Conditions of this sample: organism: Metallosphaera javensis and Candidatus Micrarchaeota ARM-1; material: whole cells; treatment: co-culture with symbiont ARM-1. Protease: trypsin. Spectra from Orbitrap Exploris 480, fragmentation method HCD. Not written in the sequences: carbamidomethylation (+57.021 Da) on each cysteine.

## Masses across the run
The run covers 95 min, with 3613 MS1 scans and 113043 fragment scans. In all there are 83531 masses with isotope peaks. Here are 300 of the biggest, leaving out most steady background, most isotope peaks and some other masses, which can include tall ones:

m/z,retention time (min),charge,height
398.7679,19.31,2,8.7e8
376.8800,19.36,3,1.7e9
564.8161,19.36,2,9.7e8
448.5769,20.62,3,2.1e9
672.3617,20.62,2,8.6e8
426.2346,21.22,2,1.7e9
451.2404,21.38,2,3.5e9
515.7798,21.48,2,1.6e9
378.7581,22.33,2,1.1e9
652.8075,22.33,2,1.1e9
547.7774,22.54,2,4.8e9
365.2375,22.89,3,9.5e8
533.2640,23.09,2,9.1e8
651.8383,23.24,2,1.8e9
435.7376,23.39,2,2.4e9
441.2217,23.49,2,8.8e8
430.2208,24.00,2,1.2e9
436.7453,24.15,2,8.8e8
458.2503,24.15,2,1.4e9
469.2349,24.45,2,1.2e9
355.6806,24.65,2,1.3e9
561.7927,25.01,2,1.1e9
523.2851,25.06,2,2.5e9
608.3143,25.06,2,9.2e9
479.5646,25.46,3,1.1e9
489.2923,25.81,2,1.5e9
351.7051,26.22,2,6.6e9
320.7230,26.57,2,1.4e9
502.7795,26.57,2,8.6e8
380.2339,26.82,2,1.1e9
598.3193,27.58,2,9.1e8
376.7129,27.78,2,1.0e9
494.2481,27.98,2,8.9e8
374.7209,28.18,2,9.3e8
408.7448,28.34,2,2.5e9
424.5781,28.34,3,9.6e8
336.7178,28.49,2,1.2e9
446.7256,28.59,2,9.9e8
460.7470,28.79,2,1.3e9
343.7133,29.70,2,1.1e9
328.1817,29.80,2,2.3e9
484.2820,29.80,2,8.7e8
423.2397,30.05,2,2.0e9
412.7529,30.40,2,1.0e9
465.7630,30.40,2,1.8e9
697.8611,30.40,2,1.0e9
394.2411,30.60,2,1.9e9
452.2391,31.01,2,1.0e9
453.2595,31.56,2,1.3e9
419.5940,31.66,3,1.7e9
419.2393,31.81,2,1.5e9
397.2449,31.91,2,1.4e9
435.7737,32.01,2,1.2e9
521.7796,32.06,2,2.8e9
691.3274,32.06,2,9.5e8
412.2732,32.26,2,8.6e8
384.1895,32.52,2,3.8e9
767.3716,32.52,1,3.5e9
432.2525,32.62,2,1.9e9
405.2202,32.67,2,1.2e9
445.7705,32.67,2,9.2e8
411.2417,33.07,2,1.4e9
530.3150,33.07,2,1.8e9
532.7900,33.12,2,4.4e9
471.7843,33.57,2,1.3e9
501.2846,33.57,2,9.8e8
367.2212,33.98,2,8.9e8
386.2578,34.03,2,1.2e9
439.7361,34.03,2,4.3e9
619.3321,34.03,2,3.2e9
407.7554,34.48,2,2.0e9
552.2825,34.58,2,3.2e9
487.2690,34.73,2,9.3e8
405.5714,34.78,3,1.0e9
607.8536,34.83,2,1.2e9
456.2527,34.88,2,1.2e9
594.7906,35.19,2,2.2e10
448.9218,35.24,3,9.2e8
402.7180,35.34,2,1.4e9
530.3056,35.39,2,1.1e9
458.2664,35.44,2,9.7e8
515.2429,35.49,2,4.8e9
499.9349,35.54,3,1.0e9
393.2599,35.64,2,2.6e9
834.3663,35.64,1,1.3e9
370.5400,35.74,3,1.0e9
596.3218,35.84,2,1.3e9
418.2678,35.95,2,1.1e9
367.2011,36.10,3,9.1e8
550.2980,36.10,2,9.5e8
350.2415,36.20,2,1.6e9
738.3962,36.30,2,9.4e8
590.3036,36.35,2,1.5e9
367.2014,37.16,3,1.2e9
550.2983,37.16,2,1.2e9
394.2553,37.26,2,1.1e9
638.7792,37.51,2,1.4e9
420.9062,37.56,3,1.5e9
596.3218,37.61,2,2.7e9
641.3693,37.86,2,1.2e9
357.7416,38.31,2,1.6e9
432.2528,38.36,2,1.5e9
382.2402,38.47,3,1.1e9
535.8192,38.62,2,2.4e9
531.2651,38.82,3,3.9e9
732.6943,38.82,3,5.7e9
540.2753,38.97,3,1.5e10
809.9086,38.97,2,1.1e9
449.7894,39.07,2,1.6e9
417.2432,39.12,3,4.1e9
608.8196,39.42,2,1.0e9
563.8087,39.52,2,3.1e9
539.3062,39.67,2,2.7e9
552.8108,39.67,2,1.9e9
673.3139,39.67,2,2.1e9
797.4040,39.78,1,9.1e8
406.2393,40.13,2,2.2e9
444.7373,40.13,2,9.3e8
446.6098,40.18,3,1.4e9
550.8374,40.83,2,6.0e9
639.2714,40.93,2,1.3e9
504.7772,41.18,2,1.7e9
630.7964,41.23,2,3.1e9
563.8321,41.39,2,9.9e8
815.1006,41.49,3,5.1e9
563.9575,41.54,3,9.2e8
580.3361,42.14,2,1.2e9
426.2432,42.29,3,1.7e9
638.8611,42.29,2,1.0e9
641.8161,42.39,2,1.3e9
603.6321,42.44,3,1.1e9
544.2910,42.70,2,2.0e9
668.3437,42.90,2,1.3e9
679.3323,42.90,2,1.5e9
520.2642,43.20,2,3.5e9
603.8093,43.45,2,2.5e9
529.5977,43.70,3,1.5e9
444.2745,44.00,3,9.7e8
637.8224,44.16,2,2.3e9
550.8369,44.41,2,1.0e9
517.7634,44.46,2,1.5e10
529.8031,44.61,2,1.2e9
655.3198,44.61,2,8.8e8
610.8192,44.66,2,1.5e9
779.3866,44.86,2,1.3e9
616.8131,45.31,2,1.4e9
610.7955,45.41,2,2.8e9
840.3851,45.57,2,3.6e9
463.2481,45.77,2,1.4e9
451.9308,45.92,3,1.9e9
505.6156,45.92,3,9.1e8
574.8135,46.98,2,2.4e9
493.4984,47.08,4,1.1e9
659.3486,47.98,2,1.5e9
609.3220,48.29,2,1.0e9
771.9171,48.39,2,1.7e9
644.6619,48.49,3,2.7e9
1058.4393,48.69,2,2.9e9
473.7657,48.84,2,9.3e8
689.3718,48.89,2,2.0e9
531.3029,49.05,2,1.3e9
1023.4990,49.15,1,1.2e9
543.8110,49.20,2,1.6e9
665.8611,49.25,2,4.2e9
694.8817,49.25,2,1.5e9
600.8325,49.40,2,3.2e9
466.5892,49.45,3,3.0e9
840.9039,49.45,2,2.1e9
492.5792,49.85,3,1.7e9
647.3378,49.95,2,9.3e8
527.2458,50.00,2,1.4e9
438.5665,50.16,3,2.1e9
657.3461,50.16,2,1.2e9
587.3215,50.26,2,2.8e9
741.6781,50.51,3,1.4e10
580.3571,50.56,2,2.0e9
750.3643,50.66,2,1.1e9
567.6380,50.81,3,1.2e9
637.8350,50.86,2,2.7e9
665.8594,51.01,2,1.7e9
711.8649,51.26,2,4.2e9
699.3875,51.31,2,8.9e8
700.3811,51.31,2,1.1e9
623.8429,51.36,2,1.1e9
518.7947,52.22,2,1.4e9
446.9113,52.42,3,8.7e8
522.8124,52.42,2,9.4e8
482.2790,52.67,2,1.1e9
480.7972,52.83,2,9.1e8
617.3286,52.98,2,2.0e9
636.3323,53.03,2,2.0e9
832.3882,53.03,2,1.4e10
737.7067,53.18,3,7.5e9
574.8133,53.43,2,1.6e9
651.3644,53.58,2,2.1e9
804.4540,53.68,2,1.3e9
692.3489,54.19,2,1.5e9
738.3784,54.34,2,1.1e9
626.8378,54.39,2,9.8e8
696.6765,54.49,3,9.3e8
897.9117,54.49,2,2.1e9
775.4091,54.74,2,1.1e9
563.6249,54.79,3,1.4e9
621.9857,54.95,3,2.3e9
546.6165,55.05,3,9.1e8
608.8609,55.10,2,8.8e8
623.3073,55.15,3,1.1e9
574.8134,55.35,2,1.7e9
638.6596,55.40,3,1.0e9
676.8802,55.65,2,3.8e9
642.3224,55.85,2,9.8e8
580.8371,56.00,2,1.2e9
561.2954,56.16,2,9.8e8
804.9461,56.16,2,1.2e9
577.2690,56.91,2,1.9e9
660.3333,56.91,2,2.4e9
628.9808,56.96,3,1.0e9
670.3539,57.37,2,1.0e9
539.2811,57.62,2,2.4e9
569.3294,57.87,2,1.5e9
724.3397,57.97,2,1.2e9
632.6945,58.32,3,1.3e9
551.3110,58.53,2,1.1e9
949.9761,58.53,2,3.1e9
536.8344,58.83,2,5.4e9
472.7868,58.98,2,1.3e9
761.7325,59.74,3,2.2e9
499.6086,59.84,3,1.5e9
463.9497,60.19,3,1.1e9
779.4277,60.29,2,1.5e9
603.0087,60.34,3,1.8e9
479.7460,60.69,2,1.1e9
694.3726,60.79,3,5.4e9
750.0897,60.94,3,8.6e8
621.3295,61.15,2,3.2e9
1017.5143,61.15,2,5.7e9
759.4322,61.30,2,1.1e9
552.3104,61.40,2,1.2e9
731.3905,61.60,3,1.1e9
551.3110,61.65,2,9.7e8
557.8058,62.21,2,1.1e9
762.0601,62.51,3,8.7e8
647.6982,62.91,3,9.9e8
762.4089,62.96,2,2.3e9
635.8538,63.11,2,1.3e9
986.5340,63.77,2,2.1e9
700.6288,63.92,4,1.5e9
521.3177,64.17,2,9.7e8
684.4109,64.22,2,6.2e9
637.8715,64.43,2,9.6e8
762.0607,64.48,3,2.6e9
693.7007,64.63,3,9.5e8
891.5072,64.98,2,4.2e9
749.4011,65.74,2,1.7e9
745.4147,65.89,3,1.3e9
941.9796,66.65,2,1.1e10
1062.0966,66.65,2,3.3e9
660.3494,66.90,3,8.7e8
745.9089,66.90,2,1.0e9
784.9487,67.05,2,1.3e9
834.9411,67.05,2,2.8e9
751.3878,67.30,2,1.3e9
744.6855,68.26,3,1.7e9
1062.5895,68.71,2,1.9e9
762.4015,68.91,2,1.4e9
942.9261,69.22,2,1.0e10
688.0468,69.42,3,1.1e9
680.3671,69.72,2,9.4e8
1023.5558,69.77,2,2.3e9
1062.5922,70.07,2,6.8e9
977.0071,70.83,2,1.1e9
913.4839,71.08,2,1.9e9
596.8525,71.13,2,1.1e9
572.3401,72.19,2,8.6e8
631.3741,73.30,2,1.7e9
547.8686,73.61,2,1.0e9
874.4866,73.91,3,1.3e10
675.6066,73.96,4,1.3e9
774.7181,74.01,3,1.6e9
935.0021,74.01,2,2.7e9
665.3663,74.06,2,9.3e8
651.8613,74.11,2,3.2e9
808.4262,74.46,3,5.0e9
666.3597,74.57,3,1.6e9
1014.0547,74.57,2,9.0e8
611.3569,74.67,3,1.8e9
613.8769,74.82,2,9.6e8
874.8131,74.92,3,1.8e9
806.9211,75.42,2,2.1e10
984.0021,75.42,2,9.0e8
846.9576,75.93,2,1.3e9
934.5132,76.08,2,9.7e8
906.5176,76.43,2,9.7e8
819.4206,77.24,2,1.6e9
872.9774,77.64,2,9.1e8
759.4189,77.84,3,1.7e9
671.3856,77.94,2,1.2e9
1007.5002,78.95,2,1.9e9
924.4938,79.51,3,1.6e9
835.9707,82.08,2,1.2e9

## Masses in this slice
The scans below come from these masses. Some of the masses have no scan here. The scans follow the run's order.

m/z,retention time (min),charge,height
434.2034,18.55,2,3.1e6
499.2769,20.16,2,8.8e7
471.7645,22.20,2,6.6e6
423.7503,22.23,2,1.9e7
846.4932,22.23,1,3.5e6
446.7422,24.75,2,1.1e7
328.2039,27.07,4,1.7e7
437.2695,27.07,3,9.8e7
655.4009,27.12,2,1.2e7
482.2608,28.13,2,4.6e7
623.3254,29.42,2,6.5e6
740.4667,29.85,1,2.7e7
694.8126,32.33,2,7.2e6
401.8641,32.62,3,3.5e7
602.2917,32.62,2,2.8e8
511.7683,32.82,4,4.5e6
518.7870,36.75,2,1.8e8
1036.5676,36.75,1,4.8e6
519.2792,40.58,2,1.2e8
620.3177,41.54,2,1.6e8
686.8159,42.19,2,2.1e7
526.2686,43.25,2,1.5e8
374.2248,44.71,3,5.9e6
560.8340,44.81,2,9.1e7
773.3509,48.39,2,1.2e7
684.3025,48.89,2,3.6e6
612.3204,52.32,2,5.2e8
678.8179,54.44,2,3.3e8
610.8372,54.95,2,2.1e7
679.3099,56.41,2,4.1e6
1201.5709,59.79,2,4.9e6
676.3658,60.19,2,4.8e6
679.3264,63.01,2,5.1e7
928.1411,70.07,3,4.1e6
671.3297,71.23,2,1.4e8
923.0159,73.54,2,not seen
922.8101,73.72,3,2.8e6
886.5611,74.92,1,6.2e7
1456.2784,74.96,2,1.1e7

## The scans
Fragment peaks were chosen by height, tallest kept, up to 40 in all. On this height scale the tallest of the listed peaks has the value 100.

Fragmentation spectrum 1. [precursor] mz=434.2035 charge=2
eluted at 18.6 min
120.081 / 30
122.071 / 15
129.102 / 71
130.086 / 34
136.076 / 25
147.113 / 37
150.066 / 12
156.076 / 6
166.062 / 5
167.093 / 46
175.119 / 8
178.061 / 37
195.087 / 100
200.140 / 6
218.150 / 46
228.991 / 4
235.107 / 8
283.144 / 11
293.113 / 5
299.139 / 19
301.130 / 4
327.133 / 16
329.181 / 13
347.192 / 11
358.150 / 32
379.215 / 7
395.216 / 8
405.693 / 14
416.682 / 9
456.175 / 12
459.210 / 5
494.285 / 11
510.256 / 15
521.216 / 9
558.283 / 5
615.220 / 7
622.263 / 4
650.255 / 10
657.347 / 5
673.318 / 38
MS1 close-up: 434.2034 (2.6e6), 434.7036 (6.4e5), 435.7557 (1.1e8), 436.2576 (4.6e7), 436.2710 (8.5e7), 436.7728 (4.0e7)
Leading candidate: GHYYEAK - very high
Ions assigned:
y1-H2O 129.102
y1-NH3 130.086
immonium Y 136.076
y1 147.113
a2 167.093
b2 195.087
y2-H2O 200.140
y2 218.150
int(YE) 293.113
int(YY-CO) 299.139
int(HY) 301.130
int(YY) 327.133
y3-H2O 329.181
y3 347.192
b3 358.150
y6^2+ 405.693
int(YYE) 456.175
y4 510.256
b4 521.216
a5 622.263
b5 650.255
y5 673.318

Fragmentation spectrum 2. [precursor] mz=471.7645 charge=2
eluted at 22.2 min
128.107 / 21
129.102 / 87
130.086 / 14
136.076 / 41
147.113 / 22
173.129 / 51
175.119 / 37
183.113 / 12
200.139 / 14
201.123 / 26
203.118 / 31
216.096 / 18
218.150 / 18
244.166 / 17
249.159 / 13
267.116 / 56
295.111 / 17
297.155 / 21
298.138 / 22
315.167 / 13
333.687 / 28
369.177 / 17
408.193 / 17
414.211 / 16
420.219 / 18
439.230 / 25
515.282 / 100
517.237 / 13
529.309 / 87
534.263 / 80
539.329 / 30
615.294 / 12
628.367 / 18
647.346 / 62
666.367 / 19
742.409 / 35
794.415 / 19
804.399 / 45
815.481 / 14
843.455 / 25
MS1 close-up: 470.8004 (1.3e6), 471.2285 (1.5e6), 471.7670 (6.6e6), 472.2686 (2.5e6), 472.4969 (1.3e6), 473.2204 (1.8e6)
Leading candidate: VTNLPAEAK - very high
Ions assigned:
y1-H2O 129.102
y1-NH3 130.086
y1 147.113
a2 173.129
b2-H2O 183.113
y2-H2O 200.139
b2 201.123
y2 218.150
b3-H2O 297.155
b3-NH3 298.138
b3 315.167
int(PAEA) 369.177
y5 515.282
y6 628.367
y7 742.409
y8 843.455

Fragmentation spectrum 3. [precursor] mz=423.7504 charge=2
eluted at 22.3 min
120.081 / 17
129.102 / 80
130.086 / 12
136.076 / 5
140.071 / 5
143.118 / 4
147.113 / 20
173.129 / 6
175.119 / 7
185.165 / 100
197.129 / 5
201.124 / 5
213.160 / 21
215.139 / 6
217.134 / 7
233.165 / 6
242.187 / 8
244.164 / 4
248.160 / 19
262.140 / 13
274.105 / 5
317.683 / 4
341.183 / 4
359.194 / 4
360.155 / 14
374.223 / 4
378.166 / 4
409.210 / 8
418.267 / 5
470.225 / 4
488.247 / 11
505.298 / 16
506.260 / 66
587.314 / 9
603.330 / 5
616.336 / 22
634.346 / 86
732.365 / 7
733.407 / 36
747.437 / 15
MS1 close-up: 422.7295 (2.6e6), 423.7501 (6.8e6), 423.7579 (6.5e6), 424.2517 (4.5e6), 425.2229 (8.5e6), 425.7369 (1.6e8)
Leading candidate: IVESGLTK - high
Ions assigned:
y1-H2O 129.102
y1-NH3 130.086
y1 147.113
a2 185.165
int(LT-H2O) 197.129
y4-NH3^2+ 201.124
b2 213.160
int(LT) 215.139
y2 248.160
int(ESG) 274.105
int(SGLT) 359.194
y4 418.267
y5 505.298
y6-H2O 616.336
y6 634.346
y7 733.407

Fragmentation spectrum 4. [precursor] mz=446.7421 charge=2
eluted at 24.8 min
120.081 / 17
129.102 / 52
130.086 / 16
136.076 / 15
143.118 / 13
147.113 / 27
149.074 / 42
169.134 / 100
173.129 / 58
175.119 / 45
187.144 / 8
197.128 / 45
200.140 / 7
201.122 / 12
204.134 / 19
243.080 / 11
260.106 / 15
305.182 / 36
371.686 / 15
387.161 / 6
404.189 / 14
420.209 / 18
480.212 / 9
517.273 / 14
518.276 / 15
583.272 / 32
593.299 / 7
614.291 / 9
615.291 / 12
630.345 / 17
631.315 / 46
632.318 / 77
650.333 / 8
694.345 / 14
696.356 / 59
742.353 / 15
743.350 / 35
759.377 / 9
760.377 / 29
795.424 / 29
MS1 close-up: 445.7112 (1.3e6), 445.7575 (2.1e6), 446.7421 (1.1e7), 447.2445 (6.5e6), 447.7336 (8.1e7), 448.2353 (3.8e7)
Leading candidate: PVIYDTGK - very high
Ions assigned:
y1-H2O 129.102
y1-NH3 130.086
immonium Y 136.076
y1 147.113
a2 169.134
b2 197.128
y2 204.134
y3 305.182
y4 420.209
y5 583.272
y6 696.356
y7 795.424

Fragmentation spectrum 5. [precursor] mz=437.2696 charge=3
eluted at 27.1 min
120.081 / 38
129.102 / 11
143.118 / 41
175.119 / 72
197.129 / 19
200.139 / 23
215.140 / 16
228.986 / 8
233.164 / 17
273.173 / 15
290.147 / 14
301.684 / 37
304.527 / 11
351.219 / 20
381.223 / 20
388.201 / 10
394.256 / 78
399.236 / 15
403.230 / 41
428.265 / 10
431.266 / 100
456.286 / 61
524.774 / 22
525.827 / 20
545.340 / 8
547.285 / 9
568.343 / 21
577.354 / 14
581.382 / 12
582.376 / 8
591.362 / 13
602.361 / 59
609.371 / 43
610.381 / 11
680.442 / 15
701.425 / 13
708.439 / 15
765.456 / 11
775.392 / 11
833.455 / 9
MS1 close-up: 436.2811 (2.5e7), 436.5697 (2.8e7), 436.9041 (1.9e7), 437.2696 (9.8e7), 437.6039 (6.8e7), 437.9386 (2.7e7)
Leading candidate: ELRPLVGK(me)IDR - high
Ions assigned:
y1 175.119
int(GK(me)) 200.139
a2 215.140
y4^2+ 273.173
y2 290.147
y5^2+ 301.684
y8^3+ 304.527
y6^2+ 351.219
b3-H2O 381.223
y10^3+ 394.256
b3 399.236
y3 403.230
prec-H2O^3+ 431.266
y8^2+ 456.286
y9-NH3^2+ 525.827
y4 545.340
b10^2+ 568.343
b5-H2O 591.362
y5 602.361
b5 609.371
a6 680.442
y6 701.425
b6 708.439
b7 765.456

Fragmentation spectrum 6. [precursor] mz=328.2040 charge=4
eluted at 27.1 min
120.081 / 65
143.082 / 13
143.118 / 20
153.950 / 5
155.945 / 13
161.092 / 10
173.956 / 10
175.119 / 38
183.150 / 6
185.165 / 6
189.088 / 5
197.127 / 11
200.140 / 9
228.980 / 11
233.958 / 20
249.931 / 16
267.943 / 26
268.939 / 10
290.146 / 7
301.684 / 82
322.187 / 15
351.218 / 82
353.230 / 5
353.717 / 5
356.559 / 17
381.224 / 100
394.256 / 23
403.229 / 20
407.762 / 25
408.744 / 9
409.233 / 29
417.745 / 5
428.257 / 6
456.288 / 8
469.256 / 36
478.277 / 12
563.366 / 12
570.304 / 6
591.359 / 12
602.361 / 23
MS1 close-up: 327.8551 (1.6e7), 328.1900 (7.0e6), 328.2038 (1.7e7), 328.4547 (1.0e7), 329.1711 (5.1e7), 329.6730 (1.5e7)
Same neutral mass as scan 5, at another charge and at about the same time. Recurring here: that scan's y1, y2, y3, y5, y5^2+, y6^2+, y8^2+ and y10^3+.
Leading candidate: ELRPLVGK(me)IDR - high
Ions assigned:
y1 175.119
int(GK(me)) 200.140
y2 290.146
y5^2+ 301.684
y6^2+ 351.218
y9^3+ 356.559
b3-H2O 381.224
y10^3+ 394.256
y3 403.229
y7^2+ 407.762
y8^2+ 456.288
b4-H2O 478.277
b5-H2O 591.359
y5 602.361

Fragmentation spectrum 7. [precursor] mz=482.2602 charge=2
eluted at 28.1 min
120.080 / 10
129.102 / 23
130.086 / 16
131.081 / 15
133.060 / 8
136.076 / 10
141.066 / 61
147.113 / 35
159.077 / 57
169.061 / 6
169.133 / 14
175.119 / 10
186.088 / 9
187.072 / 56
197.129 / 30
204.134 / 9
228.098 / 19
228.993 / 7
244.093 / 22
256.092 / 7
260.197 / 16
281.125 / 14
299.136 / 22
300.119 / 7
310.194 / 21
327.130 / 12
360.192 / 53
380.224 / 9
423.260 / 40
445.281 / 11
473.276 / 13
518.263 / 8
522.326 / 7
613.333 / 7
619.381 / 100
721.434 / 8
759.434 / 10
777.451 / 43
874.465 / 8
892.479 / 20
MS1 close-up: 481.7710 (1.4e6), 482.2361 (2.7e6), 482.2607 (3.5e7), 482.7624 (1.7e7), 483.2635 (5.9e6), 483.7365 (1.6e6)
Leading candidate: ADGTPVYIK - very high
Ions assigned:
y1-H2O 129.102
y1-NH3 130.086
immonium Y 136.076
y1 147.113
a2 159.077
b2-H2O 169.061
int(PV-CO) 169.133
b2 187.072
int(PV) 197.129
b3 244.093
y2 260.197
y5^2+ 310.194
b4-H2O 327.130
int(PVY) 360.192
y7-H2O^2+ 380.224
y3 423.260
int(PVYI) 473.276
y4 522.326
y5 619.381
y7-H2O 759.434
y7 777.451
y8-H2O 874.465
y8 892.479

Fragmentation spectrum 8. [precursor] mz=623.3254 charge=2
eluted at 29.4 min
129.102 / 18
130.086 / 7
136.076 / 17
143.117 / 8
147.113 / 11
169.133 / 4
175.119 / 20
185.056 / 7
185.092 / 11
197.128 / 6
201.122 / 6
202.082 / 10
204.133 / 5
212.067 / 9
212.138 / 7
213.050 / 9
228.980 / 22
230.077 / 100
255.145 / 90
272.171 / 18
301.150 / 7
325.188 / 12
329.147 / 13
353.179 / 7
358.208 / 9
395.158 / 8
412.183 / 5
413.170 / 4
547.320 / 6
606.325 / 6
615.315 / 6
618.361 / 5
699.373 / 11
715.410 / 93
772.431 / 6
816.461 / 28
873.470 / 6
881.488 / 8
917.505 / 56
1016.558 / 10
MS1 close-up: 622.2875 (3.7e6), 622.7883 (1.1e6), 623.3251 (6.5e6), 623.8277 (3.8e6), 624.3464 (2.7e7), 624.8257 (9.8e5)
Leading candidate: DNVTTPAGTTIR - very high
Ions assigned:
y1 175.119
int(VT) 201.122
a2 202.082
b2-H2O 212.067
b2-NH3 213.050
b2 230.077
a3 301.150
b3 329.147
y7^2+ 358.208
b4-H2O 412.183
b4-NH3 413.170
y5 547.320
y6 618.361
y7 715.410
y8 816.461
y9 917.505

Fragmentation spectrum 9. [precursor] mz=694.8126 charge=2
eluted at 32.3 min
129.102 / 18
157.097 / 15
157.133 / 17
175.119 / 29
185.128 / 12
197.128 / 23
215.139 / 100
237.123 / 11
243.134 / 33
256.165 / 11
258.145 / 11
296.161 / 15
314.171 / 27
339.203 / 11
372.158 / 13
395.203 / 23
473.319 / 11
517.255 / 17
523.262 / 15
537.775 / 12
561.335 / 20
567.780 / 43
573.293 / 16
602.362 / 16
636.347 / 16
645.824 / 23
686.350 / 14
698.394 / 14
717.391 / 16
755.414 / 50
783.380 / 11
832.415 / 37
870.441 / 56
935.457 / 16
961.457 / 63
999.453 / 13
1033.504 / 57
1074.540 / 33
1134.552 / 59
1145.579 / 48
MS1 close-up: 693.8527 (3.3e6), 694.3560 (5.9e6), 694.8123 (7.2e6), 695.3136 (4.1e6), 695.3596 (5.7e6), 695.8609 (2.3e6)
Leading candidate: EIM(ox)DTM(ox)LQGYR - very high
Ions assigned:
y1 175.119
a2 215.139
b2 243.134
b3-H2O 372.158
y3 395.203
y4 523.262
y5 636.347
y6 783.380
y8-CH4SO 935.457
y8 999.453

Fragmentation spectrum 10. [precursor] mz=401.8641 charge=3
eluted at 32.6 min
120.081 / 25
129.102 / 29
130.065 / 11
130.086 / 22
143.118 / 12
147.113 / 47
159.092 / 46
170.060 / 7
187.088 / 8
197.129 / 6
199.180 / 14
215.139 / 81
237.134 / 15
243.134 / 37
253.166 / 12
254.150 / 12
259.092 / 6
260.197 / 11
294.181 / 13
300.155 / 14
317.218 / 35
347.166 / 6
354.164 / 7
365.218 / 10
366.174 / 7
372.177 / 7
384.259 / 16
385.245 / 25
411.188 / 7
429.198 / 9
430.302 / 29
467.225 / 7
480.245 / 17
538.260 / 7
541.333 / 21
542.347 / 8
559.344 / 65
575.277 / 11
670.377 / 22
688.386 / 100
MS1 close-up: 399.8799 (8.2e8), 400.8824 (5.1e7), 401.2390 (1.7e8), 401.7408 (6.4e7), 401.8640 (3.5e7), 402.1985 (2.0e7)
Leading candidate: VHETAWDAFK - very high
Ions assigned:
immonium F 120.081
y1-H2O 129.102
y1-NH3 130.086
y1 147.113
immonium W 159.092
b2 237.134
y2 294.181
y3 365.218
b3 366.174
b4 467.225
y4 480.245
b5 538.260

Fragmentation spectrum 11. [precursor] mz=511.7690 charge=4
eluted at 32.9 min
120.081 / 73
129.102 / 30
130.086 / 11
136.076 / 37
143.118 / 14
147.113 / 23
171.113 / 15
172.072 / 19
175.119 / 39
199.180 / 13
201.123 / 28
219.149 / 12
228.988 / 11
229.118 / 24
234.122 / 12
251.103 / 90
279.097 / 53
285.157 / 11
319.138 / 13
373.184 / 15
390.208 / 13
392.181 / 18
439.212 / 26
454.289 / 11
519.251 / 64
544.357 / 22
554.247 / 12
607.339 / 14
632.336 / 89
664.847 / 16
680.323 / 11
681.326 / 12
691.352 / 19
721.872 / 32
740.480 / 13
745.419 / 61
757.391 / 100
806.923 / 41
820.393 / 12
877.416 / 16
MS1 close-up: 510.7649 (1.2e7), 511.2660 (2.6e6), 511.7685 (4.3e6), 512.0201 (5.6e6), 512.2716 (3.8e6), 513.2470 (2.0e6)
Leading candidate: IGNFVANDSDRDPVAAVKR - very high
Ions assigned:
immonium F 120.081
a2 143.118
b2 171.113
y1 175.119
b3 285.157
int(GNF) 319.138
y5 544.357
y11^2+ 607.339
y12^2+ 664.847
y13^2+ 721.872
y7 740.480
y14^2+ 757.391
y15^2+ 806.923

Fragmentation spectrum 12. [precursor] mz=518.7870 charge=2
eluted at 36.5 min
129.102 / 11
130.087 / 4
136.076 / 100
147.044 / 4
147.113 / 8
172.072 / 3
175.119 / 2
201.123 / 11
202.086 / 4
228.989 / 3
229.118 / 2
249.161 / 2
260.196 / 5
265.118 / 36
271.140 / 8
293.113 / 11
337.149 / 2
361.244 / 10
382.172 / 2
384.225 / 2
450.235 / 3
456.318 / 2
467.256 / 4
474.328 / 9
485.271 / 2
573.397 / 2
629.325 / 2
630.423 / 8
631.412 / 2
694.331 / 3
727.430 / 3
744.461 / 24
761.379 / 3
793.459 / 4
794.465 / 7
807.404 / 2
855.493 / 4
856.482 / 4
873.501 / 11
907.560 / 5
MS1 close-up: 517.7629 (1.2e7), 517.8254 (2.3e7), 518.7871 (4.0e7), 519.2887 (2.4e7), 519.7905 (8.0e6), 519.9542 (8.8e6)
Leading candidate: YENGVLTLK - very high
Ions assigned:
y1-H2O 129.102
y1-NH3 130.087
immonium Y 136.076
y1 147.113
int(NG) 172.072
y2 260.196
a2 265.118
int(NGV) 271.140
b2 293.113
y3 361.244
int(NGVL) 384.225
y4-H2O 456.318
y4 474.328
y5 573.397
y6 630.423
y7-NH3 727.430
y7 744.461
y8-H2O 855.493
y8-NH3 856.482
y8 873.501

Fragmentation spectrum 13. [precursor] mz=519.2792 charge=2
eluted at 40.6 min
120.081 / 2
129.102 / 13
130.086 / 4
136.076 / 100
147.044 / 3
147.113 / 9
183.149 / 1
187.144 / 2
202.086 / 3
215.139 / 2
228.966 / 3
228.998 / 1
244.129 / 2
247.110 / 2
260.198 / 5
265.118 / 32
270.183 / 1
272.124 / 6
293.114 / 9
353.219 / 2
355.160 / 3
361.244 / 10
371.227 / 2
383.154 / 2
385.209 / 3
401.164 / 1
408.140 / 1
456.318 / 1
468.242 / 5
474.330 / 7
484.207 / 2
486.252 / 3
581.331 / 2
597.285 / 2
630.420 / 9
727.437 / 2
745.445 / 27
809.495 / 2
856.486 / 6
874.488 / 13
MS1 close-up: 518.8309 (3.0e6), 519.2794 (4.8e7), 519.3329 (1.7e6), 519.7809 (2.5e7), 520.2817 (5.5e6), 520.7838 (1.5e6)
Compared with scan 12, the neutral mass is about 0.98 Da heavier. The peaks in common include scan 12's b2, y1, y2, y3, y4 and y6. Shifted by that mass: scan 12's y7 to 745.445, y8 to 874.488.
Leading candidate: YEN(deam)GVLTLK - very high
Ions assigned:
y1-H2O 129.102
y1-NH3 130.086
immonium Y 136.076
y1 147.113
int(LT-CO) 187.144
int(LT) 215.139
y2 260.198
a2 265.118
int(GVL) 270.183
int(N(deam)GV) 272.124
b2 293.114
y3 361.244
int(GVLT) 371.227
int(N(deam)GVL) 385.209
int(EN(deam)GV) 401.164
b3 408.140
y4-H2O 456.318
y4 474.330
y6 630.420
y7-H2O 727.437
y7 745.445
y8-H2O 856.486
y8 874.488

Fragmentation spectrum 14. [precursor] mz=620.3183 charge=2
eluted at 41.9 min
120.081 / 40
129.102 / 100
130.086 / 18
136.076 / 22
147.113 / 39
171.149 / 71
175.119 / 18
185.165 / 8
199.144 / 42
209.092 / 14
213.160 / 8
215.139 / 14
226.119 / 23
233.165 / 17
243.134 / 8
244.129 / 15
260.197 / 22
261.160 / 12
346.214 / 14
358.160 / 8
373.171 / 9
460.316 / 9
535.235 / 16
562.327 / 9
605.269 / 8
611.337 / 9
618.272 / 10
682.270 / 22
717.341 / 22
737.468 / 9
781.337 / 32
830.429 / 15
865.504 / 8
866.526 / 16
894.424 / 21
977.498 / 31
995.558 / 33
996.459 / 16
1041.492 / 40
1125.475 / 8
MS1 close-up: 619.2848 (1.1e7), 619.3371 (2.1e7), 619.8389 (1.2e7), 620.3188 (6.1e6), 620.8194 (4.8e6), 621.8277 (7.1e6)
Leading candidate: VVFLVM(ox)SGDEK - very high
Ions assigned:
immonium F 120.081
y1-H2O 129.102
y1-NH3 130.086
y1 147.113
a2 171.149
int(LV-CO) 185.165
b2 199.144
int(LV) 213.160
int(FL-CO) 233.165
int(FL) 261.160
b3 346.214
y3-H2O 373.171
y5 535.235
y6-CH4SO 618.272
y6 682.270
y7-CH4SO 717.341
y7 781.337
y8-CH4SO 830.429
y8 894.424
y9-CH4SO 977.498
y9 1041.492

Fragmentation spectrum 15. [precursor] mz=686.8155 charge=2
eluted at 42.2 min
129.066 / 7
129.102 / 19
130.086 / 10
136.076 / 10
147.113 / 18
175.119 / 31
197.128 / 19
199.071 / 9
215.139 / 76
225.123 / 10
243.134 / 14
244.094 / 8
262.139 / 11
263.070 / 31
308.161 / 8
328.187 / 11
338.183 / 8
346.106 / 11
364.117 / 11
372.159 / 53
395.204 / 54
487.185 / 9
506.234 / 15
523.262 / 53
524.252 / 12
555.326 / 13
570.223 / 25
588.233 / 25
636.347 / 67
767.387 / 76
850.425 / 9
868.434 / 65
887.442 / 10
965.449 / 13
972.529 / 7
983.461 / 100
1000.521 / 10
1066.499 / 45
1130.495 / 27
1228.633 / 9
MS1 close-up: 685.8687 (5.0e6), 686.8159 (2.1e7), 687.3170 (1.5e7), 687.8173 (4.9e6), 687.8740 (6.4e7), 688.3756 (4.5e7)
Against scan 9, this peptide measures about 15.99 Da lighter. The peaks in common include that scan's b2, y1, y3, y4 and y5. Shifted by that mass: scan 9's y6 to 767.387, y8 to 983.461.
Leading candidate: EIM(ox)DTMLQGYR - very high
Ions assigned:
immonium Y 136.076
y1 175.119
a2 215.139
b2-H2O 225.123
b2 243.134
int(M(ox)D) 263.070
y2 338.183
int(M(ox)DT-H2O) 346.106
int(M(ox)DT) 364.117
b3-H2O 372.159
y3 395.204
b4-H2O 487.185
y4-NH3 506.234
y4 523.262
b5-H2O 588.233
y5 636.347
y6 767.387
y7-H2O 850.425
y7 868.434
y8-H2O 965.449
y8 983.461
y9-CH4SO 1066.499
y9 1130.495

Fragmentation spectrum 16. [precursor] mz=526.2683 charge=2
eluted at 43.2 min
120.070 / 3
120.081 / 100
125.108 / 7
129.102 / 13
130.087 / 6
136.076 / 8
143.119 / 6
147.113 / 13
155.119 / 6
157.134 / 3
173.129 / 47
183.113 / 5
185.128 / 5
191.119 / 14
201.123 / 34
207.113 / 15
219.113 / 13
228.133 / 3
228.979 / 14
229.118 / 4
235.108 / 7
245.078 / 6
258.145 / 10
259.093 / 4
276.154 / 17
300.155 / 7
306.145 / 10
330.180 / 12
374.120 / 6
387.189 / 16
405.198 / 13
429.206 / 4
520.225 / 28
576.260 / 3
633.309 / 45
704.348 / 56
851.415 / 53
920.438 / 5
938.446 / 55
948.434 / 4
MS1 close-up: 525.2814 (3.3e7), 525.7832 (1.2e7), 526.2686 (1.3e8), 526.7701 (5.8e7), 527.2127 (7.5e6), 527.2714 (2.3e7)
Leading candidate: LSFALDEEK - very high
Ions assigned:
immonium F 120.081
y1-H2O 129.102
y1-NH3 130.087
y1 147.113
int(AL-CO) 157.134
a2 173.129
b2-H2O 183.113
int(AL) 185.128
int(FA-CO) 191.119
b2 201.123
int(SF-CO) 207.113
int(FA) 219.113
int(LD) 229.118
int(SF) 235.108
int(DE) 245.078
y2-H2O 258.145
int(EE) 259.093
y2 276.154
int(ALD) 300.155
int(SFA) 306.145
b3-H2O 330.180
int(DEE) 374.120
y3-H2O 387.189
y3 405.198
y4 520.225
y5 633.309
y6 704.348
y7 851.415
y8-H2O 920.438
y8 938.446

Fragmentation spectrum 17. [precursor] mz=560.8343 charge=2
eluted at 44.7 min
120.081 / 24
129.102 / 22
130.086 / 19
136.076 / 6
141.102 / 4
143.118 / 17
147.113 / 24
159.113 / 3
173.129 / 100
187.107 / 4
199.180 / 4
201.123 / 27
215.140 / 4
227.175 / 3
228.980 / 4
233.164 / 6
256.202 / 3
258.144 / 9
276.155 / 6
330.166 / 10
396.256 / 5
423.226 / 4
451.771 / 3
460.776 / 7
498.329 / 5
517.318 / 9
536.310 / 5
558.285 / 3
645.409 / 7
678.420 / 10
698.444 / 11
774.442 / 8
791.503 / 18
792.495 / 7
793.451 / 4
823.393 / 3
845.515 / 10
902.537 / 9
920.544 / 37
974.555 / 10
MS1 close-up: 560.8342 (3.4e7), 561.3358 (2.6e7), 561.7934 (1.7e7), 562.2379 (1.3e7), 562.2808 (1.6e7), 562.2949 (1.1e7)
Leading candidate: SLELK(me)LFEK - high
Ions assigned:
immonium F 120.081
y1-H2O 129.102
y1-NH3 130.086
y1 147.113
a2 173.129
b2 201.123
int(LK(me)) 256.202
y2-H2O 258.144
y2 276.155
b3 330.166
y6^2+ 396.256
y3 423.226
y7-H2O^2+ 451.771
y7^2+ 460.776
int(LELK(me)) 498.329
y8^2+ 517.318
y4 536.310
y5 678.420
b6 698.444
y6 791.503
b7 845.515
y7-H2O 902.537
y7 920.544
b8 974.555

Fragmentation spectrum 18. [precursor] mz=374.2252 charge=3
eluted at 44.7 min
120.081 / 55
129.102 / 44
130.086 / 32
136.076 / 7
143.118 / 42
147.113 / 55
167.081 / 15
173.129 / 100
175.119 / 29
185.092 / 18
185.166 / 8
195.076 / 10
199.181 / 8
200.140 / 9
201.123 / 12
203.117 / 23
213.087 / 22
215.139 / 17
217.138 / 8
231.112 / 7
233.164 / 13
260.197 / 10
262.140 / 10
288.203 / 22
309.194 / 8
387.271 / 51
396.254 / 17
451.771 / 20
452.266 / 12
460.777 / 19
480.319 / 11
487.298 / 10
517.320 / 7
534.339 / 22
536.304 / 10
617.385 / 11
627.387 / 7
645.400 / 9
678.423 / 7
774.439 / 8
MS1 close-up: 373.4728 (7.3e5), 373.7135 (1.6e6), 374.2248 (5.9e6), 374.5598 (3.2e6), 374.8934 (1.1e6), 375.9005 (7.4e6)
The same neutral mass as scan 17, at another charge and at about the same time. Recurring here: scan 17's b2, y1, y4, y5, y6^2+, y7^2+ and y8^2+.
Leading candidate: SLELK(me)LFEK - high
Ions assigned:
immonium F 120.081
y1-H2O 129.102
y1-NH3 130.086
y1 147.113
a2 173.129
b2 201.123
y6^2+ 396.254
y7-H2O^2+ 451.771
y7-NH3^2+ 452.266
y7^2+ 460.777
y8^2+ 517.320
y4 536.304
y5 678.423

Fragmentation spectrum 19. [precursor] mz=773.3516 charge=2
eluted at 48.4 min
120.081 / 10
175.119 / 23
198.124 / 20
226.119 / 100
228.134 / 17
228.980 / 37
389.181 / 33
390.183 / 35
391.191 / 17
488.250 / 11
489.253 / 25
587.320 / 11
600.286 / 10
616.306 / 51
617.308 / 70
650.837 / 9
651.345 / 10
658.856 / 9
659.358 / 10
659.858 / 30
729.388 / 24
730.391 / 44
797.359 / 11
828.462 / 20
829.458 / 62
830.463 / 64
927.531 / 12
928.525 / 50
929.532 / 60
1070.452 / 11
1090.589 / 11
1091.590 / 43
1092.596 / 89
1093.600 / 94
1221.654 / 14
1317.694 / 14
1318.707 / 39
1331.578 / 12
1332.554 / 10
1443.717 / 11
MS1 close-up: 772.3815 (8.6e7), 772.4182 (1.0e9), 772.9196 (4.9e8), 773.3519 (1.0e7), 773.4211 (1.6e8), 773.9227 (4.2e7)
Leading candidate: ITGGFSADYGSEWR - high
Ions assigned:
immonium F 120.081
y1 175.119
b7-H2O 616.306
y6 797.359
y9 1070.452
y12 1331.578

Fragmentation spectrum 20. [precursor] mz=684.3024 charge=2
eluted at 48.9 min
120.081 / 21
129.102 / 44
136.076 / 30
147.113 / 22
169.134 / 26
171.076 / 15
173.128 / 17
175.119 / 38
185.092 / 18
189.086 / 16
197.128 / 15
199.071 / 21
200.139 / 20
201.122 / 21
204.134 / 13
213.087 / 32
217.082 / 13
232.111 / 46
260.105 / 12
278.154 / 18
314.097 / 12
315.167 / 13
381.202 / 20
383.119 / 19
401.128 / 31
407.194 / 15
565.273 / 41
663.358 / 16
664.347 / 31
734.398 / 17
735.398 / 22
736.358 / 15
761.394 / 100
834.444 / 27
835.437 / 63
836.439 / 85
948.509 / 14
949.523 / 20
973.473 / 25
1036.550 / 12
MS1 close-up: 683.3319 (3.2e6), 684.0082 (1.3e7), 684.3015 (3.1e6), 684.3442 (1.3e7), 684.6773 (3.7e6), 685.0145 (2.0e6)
Leading candidate: CVEWTEDMIGK - high
Ions assigned:
y1-H2O 129.102
y1 147.113
y2 204.134
a2 232.111
b2 260.105

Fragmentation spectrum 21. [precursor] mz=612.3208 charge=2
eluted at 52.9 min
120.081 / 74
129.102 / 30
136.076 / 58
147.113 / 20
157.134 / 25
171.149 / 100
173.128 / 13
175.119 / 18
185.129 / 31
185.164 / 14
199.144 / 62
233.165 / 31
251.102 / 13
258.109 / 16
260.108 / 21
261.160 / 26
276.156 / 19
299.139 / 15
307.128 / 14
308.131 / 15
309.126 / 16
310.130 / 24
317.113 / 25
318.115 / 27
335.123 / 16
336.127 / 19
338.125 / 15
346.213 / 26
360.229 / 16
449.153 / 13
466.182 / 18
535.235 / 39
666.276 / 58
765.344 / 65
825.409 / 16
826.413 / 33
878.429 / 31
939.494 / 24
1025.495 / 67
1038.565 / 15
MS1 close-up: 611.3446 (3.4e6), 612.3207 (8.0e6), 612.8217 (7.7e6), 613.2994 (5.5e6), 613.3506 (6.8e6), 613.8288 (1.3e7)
Relative to scan 14, the neutral mass is about 16.00 Da lighter. The peaks in common include scan 14's b2, b3, y1 and y5. Moved by the same mass: that scan's y6 to 666.276, y7 to 765.344, y8 to 878.429, y9 to 1025.495.
Leading candidate: VVFLVMSGDEK - very high
Ions assigned:
immonium F 120.081
y1-H2O 129.102
y1 147.113
a2 171.149
b2 199.144
int(FL-CO) 233.165
int(FL) 261.160
y2 276.156
b3 346.213
int(VFL) 360.229
y5 535.235
y6 666.276
y7 765.344
y8 878.429
y9 1025.495

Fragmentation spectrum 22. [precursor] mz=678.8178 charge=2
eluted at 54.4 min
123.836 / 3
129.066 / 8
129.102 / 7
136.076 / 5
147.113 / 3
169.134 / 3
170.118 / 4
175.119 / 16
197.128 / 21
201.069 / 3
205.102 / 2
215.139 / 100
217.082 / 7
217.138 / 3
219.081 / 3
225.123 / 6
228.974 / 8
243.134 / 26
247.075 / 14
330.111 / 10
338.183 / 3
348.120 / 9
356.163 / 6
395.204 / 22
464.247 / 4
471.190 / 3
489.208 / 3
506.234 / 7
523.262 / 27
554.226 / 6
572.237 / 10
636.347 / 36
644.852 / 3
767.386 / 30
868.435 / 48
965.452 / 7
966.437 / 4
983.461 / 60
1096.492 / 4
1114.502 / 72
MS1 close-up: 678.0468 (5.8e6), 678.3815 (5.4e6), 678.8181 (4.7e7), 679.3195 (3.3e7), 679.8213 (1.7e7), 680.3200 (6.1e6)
Compared with scan 15, the neutral mass is about 16.00 Da lighter. Recurring here: scan 15's y1, y2, y3, y4, y5, y6, y7 and y8. Moved by the same mass: that scan's y9 to 1114.502.
Leading candidate: EIMDTMLQGYR - very high
Ions assigned:
immonium Y 136.076
y1 175.119
a2 215.139
int(DT) 217.082
int(MD-CO) 219.081
b2-H2O 225.123
b2 243.134
int(MD) 247.075
int(MDT-H2O) 330.111
y2 338.183
int(MDT) 348.120
b3-H2O 356.163
y3 395.204
b4-H2O 471.190
y4-NH3 506.234
y4 523.262
b5-H2O 572.237
y5 636.347
y6 767.386
y7 868.435
y8-H2O 965.452
y8-NH3 966.437
y8 983.461
y9-H2O 1096.492
y9 1114.502

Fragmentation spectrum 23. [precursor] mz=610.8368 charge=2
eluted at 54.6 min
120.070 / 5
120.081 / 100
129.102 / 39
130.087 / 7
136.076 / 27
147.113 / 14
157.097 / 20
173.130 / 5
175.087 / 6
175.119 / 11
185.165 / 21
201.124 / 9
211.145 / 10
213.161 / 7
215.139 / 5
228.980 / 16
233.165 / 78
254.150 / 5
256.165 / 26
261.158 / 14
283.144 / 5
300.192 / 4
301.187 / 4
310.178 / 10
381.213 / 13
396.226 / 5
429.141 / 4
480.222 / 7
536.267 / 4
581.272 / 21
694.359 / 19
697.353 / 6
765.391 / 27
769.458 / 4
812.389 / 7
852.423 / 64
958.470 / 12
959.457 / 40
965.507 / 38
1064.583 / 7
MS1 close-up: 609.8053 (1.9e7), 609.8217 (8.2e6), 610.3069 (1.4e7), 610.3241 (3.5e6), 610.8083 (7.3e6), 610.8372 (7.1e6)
Leading candidate: GVVLSALTSMSR - very high
Ions assigned:
a2 129.102
b2 157.097
y1 175.119
b3 256.165
int(VLS) 300.192
y4 480.222
y5 581.272
y6 694.359
y7 765.391
y8 852.423
y9 965.507
y10 1064.583

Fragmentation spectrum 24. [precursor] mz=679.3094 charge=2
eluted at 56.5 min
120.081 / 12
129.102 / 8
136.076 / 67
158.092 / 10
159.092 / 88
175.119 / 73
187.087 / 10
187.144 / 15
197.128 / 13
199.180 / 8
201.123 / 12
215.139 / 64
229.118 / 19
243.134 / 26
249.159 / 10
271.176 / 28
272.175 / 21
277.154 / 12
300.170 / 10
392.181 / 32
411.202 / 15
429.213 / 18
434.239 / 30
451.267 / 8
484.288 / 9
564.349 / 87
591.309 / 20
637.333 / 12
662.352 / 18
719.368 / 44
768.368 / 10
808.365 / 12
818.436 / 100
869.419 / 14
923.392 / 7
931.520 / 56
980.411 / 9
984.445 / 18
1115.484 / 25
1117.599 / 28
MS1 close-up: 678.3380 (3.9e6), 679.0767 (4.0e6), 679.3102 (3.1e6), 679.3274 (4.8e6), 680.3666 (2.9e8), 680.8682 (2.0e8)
Compared with scan 22, the neutral mass is about 0.98 Da heavier. The peaks in common include that scan's b2 and y1. Shifted by that mass: scan 22's y5 to 637.333, y6 to 768.368, y7 to 869.419, y8 to 984.445, y9 to 1115.484.
Leading candidate: EIMDTMLQ(deam)GYR - high
Ions assigned:
immonium Y 136.076
y1-NH3 158.092
y1 175.119
a2 215.139
b2 243.134
y5 637.333
y6 768.368
y7 869.419
y8 984.445
y9 1115.484

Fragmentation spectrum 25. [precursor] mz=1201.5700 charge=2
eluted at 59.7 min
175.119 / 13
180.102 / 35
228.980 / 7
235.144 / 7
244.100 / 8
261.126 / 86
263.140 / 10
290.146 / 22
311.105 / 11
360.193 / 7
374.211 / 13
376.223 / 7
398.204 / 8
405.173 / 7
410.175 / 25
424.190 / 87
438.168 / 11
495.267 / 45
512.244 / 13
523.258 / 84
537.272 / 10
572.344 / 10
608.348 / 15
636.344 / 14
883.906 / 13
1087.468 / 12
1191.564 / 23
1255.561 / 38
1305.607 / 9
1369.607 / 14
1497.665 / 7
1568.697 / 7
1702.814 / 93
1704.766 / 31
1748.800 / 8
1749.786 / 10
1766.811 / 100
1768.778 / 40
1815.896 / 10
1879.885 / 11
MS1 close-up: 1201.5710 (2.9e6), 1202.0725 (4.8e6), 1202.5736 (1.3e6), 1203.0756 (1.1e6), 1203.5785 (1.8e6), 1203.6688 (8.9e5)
Leading candidate: LM(ox)YVIPTAQNPAGTTM(ox)YLDDR - very high
Ions assigned:
y1 175.119
int(YV-CO) 235.144
b2 261.126
int(YV) 263.140
y2 290.146
int(M(ox)Y) 311.105
b3-CH4SO 360.193
int(YVI) 376.223
int(PTAQ) 398.204
y3 405.173
int(M(ox)YV) 410.175
b3 424.190
a4 495.267
int(PTAQN) 512.244
b4 523.258
b5-CH4SO 572.344
a5 608.348
b5 636.344
y16^2+ 883.906
y9 1087.468
y11-CH4SO 1191.564
y11 1255.561
y12-CH4SO 1305.607
y12 1369.607
y13 1497.665
y14 1568.697
y16-CH4SO 1702.814
y16-H2O 1748.800
y16-NH3 1749.786
y16 1766.811
y17-CH4SO 1815.896
y17 1879.885

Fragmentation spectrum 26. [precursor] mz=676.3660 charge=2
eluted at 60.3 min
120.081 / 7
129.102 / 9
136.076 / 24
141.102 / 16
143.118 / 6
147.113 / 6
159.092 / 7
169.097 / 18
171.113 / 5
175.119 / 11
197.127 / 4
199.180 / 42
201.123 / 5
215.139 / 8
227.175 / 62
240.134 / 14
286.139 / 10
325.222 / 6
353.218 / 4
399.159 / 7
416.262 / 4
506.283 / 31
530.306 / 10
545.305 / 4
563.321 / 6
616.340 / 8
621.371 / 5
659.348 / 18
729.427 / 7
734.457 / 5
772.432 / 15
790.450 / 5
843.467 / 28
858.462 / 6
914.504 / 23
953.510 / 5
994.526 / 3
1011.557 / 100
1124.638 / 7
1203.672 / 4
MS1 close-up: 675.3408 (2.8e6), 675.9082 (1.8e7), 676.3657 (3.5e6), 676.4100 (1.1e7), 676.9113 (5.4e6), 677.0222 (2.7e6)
Leading candidate: VADLYINPFTAK - very high
Ions assigned:
immonium F 120.081
y1-H2O 129.102
immonium Y 136.076
a2 143.118
y1 147.113
b2 171.113
y2-NH3 201.123
b3 286.139
y5-H2O 545.305
y5 563.321
y6-H2O 659.348
y7-H2O 772.432
y7 790.450
y8 953.510

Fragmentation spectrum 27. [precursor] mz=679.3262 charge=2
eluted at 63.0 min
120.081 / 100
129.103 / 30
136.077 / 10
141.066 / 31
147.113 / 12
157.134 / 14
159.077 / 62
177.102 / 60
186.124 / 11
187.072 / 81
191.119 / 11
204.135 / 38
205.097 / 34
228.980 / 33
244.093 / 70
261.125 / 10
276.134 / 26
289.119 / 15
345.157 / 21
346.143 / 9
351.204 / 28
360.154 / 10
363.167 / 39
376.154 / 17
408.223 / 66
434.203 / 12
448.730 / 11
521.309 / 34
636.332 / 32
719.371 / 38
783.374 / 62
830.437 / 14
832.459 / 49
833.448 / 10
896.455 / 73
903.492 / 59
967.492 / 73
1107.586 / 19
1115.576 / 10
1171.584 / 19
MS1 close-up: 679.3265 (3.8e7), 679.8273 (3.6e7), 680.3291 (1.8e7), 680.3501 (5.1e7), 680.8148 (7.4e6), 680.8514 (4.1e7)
Leading candidate: GEGFALM(ox)DLGFGK - very high
Ions assigned:
immonium F 120.081
y1-H2O 129.103
y1 147.113
a2 159.077
int(GF-CO) 177.102
y2-H2O 186.124
b2 187.072
y2 204.135
int(GF) 205.097
b3 244.093
int(LM(ox)) 261.125
int(GFA) 276.134
y3 351.204
int(LM(ox)D) 376.154
y4 408.223
y8^2+ 448.730
y5 521.309
y6 636.332
y7-CH4SO 719.371
y7 783.374
y8-CH4SO 832.459
y8 896.455
y9-CH4SO 903.492
y9 967.492
y11-CH4SO 1107.586
y11 1171.584

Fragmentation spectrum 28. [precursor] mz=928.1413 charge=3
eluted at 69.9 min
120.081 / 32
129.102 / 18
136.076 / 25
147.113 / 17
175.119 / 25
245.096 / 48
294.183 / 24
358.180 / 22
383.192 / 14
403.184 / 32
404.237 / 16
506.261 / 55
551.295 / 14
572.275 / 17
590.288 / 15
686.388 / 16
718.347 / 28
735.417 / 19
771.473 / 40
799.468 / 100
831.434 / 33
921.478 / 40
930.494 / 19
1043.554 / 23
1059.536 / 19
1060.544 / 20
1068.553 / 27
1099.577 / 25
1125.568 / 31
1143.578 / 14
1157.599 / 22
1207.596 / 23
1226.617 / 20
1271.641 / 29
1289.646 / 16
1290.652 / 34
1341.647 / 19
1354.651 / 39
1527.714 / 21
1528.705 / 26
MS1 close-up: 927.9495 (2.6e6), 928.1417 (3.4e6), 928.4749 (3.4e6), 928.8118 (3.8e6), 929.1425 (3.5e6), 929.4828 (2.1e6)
Leading candidate: IREVTSIPM(ox)IVDADTGFGEAINVYR - very high
Ions assigned:
immonium F 120.081
immonium Y 136.076
y1 175.119
int(IPM(ox)) 358.180
y4 551.295
int(PM(ox)IVD) 572.275
b6 686.388
y6 735.417
a7 771.473
b7 799.468
y8 921.478
b9 1043.554
y9 1068.553
y10 1125.568
y11 1226.617
y12 1341.647
y14 1527.714
y14 iso1 1528.705
Apparently also in the isolation window: SSIDVFM(ox)EVIQADAGTR (2+, m/z 927.95): b4 403.184, y6 590.288, y7 718.347, y8 831.434

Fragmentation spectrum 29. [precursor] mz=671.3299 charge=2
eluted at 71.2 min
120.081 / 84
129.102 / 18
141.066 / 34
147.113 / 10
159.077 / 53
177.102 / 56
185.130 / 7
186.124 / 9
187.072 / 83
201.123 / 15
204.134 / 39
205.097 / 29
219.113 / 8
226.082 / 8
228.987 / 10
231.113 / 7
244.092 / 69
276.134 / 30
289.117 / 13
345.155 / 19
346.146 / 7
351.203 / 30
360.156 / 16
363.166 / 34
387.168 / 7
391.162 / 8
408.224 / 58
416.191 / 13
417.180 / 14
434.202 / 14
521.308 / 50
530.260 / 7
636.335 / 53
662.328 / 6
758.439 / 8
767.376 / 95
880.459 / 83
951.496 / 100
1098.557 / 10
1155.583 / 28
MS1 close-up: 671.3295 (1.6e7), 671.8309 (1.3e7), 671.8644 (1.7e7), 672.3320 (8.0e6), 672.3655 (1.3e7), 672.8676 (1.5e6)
Against scan 27, this peptide measures about 15.99 Da lighter. Shared peaks include that scan's b2, b3, y1, y2, y3, y4, y5 and y6. Shifted by that mass: scan 27's y7 to 767.376, y8 to 880.459, y9 to 951.496, y11 to 1155.583.
Leading candidate: GEGFALMDLGFGK - very high
Ions assigned:
immonium F 120.081
y1-H2O 129.102
y1 147.113
a2 159.077
int(GF-CO) 177.102
int(AL) 185.130
y2-H2O 186.124
b2 187.072
y2 204.134
int(GF) 205.097
int(FA) 219.113
b3-H2O 226.082
b3 244.092
int(GFA) 276.134
y3 351.203
int(LMD) 360.156
a4 363.166
b4 391.162
y4 408.224
int(MDLG) 417.180
y5 521.308
y6 636.335
prec-H2O^2+ 662.328
y7 767.376
y8 880.459
y9 951.496
y10 1098.557
y11 1155.583

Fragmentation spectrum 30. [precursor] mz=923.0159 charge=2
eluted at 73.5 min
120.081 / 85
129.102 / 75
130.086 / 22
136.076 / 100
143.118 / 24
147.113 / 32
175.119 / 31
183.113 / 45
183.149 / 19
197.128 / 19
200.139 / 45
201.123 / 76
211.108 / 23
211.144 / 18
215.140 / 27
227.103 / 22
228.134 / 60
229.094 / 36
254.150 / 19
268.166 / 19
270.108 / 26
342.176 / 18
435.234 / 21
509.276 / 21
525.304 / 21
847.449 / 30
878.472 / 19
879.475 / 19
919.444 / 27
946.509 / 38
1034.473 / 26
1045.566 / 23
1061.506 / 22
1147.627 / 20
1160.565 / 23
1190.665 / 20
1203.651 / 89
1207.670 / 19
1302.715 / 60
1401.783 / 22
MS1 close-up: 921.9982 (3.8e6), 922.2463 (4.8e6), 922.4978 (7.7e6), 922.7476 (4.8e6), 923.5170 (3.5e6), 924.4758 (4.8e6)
Leading candidate: GTITAVVGTVVGNLGAPYR - high
Ions assigned:
immonium Y 136.076
y1 175.119
b3-H2O 254.150
int(GNLG) 342.176
y3 435.234
b6-H2O 525.304
y8 847.449
y9 946.509
y10 1045.566
y12 1203.651
y13 1302.715
y14 1401.783

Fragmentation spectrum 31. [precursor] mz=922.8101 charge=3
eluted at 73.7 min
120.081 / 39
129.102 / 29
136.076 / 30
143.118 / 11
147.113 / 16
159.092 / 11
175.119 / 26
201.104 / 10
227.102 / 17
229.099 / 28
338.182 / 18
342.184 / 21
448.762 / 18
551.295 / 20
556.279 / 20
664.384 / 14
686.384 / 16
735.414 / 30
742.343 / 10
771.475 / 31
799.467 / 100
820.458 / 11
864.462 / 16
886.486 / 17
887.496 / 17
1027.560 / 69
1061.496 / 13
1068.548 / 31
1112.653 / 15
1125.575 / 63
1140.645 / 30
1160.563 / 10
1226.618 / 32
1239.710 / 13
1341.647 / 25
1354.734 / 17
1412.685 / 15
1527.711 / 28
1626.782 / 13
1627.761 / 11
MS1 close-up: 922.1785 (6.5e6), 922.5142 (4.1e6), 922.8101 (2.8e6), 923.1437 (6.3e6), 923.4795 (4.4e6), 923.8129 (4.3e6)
Against scan 28, the neutral mass is about 15.99 Da lighter. Shared peaks include that scan's y1, y4, y6, y9, y10, y11, y12 and y14. Moved by the same mass: scan 28's b9 to 1027.560.
Leading candidate: IREVTSIPMIVDADTGFGEAINVYR - very high
Ions assigned:
immonium F 120.081
immonium Y 136.076
y1 175.119
int(PM-CO) 201.104
int(PM) 229.099
y2 338.182
int(IPM) 342.184
b8^2+ 448.762
y4 551.295
int(PMIVD) 556.279
y5 664.384
b6 686.384
y6 735.414
a7 771.475
b7 799.467
y7 864.462
b9 1027.560
y9 1068.548
a10 1112.653
y10 1125.575
b10 1140.645
y11 1226.618
b11 1239.710
y12 1341.647
b12 1354.734
y13 1412.685
y14 1527.711
y15 1626.782

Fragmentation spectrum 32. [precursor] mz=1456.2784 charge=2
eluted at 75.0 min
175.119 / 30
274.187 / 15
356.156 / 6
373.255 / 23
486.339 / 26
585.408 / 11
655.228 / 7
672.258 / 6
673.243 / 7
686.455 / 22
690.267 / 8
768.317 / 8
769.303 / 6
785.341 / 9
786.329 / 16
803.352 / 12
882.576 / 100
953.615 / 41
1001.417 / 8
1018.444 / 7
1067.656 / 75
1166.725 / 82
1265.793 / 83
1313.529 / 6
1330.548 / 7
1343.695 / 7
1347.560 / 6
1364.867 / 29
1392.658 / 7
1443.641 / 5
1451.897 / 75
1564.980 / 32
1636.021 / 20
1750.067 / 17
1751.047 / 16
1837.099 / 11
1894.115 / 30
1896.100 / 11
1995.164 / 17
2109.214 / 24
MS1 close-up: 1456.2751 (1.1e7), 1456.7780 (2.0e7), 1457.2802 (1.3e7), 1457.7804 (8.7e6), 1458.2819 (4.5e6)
Leading candidate: GNTTNSDINTGSNALSVVVNAPVTVIVVR - very high
Ions assigned:
y1 175.119
y2 274.187
b4-H2O 356.156
y3 373.255
y4 486.339
y5 585.408
b7-H2O 672.258
b7-NH3 673.243
y6 686.455
b7 690.267
b8-H2O 785.341
b8-NH3 786.329
b8 803.352
y8 882.576
y9 953.615
b10-NH3 1001.417
b10 1018.444
y10 1067.656
y11 1166.725
y12 1265.793
b14-NH3 1330.548
y13 1364.867
b15-NH3 1443.641
y14 1451.897
y15 1564.980
y16 1636.021
y17 1750.067
y18 1837.099
y19 1894.115
y20 1995.164
y21 2109.214

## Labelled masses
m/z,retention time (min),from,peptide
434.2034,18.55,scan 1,GHYYEAK
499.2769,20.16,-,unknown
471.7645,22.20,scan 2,VTNLPAEAK
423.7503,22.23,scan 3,IVESGLTK
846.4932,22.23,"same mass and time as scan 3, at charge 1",IVESGLTK
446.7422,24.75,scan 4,PVIYDTGK
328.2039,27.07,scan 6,ELRPLVGK(me)IDR
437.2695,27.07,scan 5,ELRPLVGK(me)IDR
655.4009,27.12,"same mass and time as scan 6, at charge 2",ELRPLVGK(me)IDR
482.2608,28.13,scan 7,ADGTPVYIK
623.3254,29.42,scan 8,DNVTTPAGTTIR
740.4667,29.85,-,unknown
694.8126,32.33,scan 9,EIM(ox)DTM(ox)LQGYR
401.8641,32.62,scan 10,VHETAWDAFK
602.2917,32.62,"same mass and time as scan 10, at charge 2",VHETAWDAFK
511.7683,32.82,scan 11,IGNFVANDSDRDPVAAVKR
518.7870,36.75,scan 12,YENGVLTLK
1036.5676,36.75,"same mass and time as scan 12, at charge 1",YENGVLTLK
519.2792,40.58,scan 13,YEN(deam)GVLTLK
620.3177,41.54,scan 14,VVFLVM(ox)SGDEK
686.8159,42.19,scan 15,EIM(ox)DTMLQGYR
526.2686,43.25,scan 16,LSFALDEEK
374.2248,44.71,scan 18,SLELK(me)LFEK
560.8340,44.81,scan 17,SLELK(me)LFEK
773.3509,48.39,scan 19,ITGGFSADYGSEWR
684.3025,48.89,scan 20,CVEWTEDMIGK
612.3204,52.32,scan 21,VVFLVMSGDEK
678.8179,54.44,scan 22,EIMDTMLQGYR
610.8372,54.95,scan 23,GVVLSALTSMSR
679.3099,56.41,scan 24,EIMDTMLQ(deam)GYR
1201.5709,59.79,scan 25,LM(ox)YVIPTAQNPAGTTM(ox)YLDDR
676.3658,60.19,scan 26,VADLYINPFTAK
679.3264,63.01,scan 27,GEGFALM(ox)DLGFGK
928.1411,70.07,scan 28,IREVTSIPM(ox)IVDADTGFGEAINVYR
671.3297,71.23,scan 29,GEGFALMDLGFGK
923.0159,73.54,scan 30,GTITAVVGTVVGNLGAPYR
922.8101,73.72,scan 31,IREVTSIPMIVDADTGFGEAINVYR
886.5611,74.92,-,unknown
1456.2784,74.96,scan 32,GNTTNSDINTGSNALSVVVNAPVTVIVVR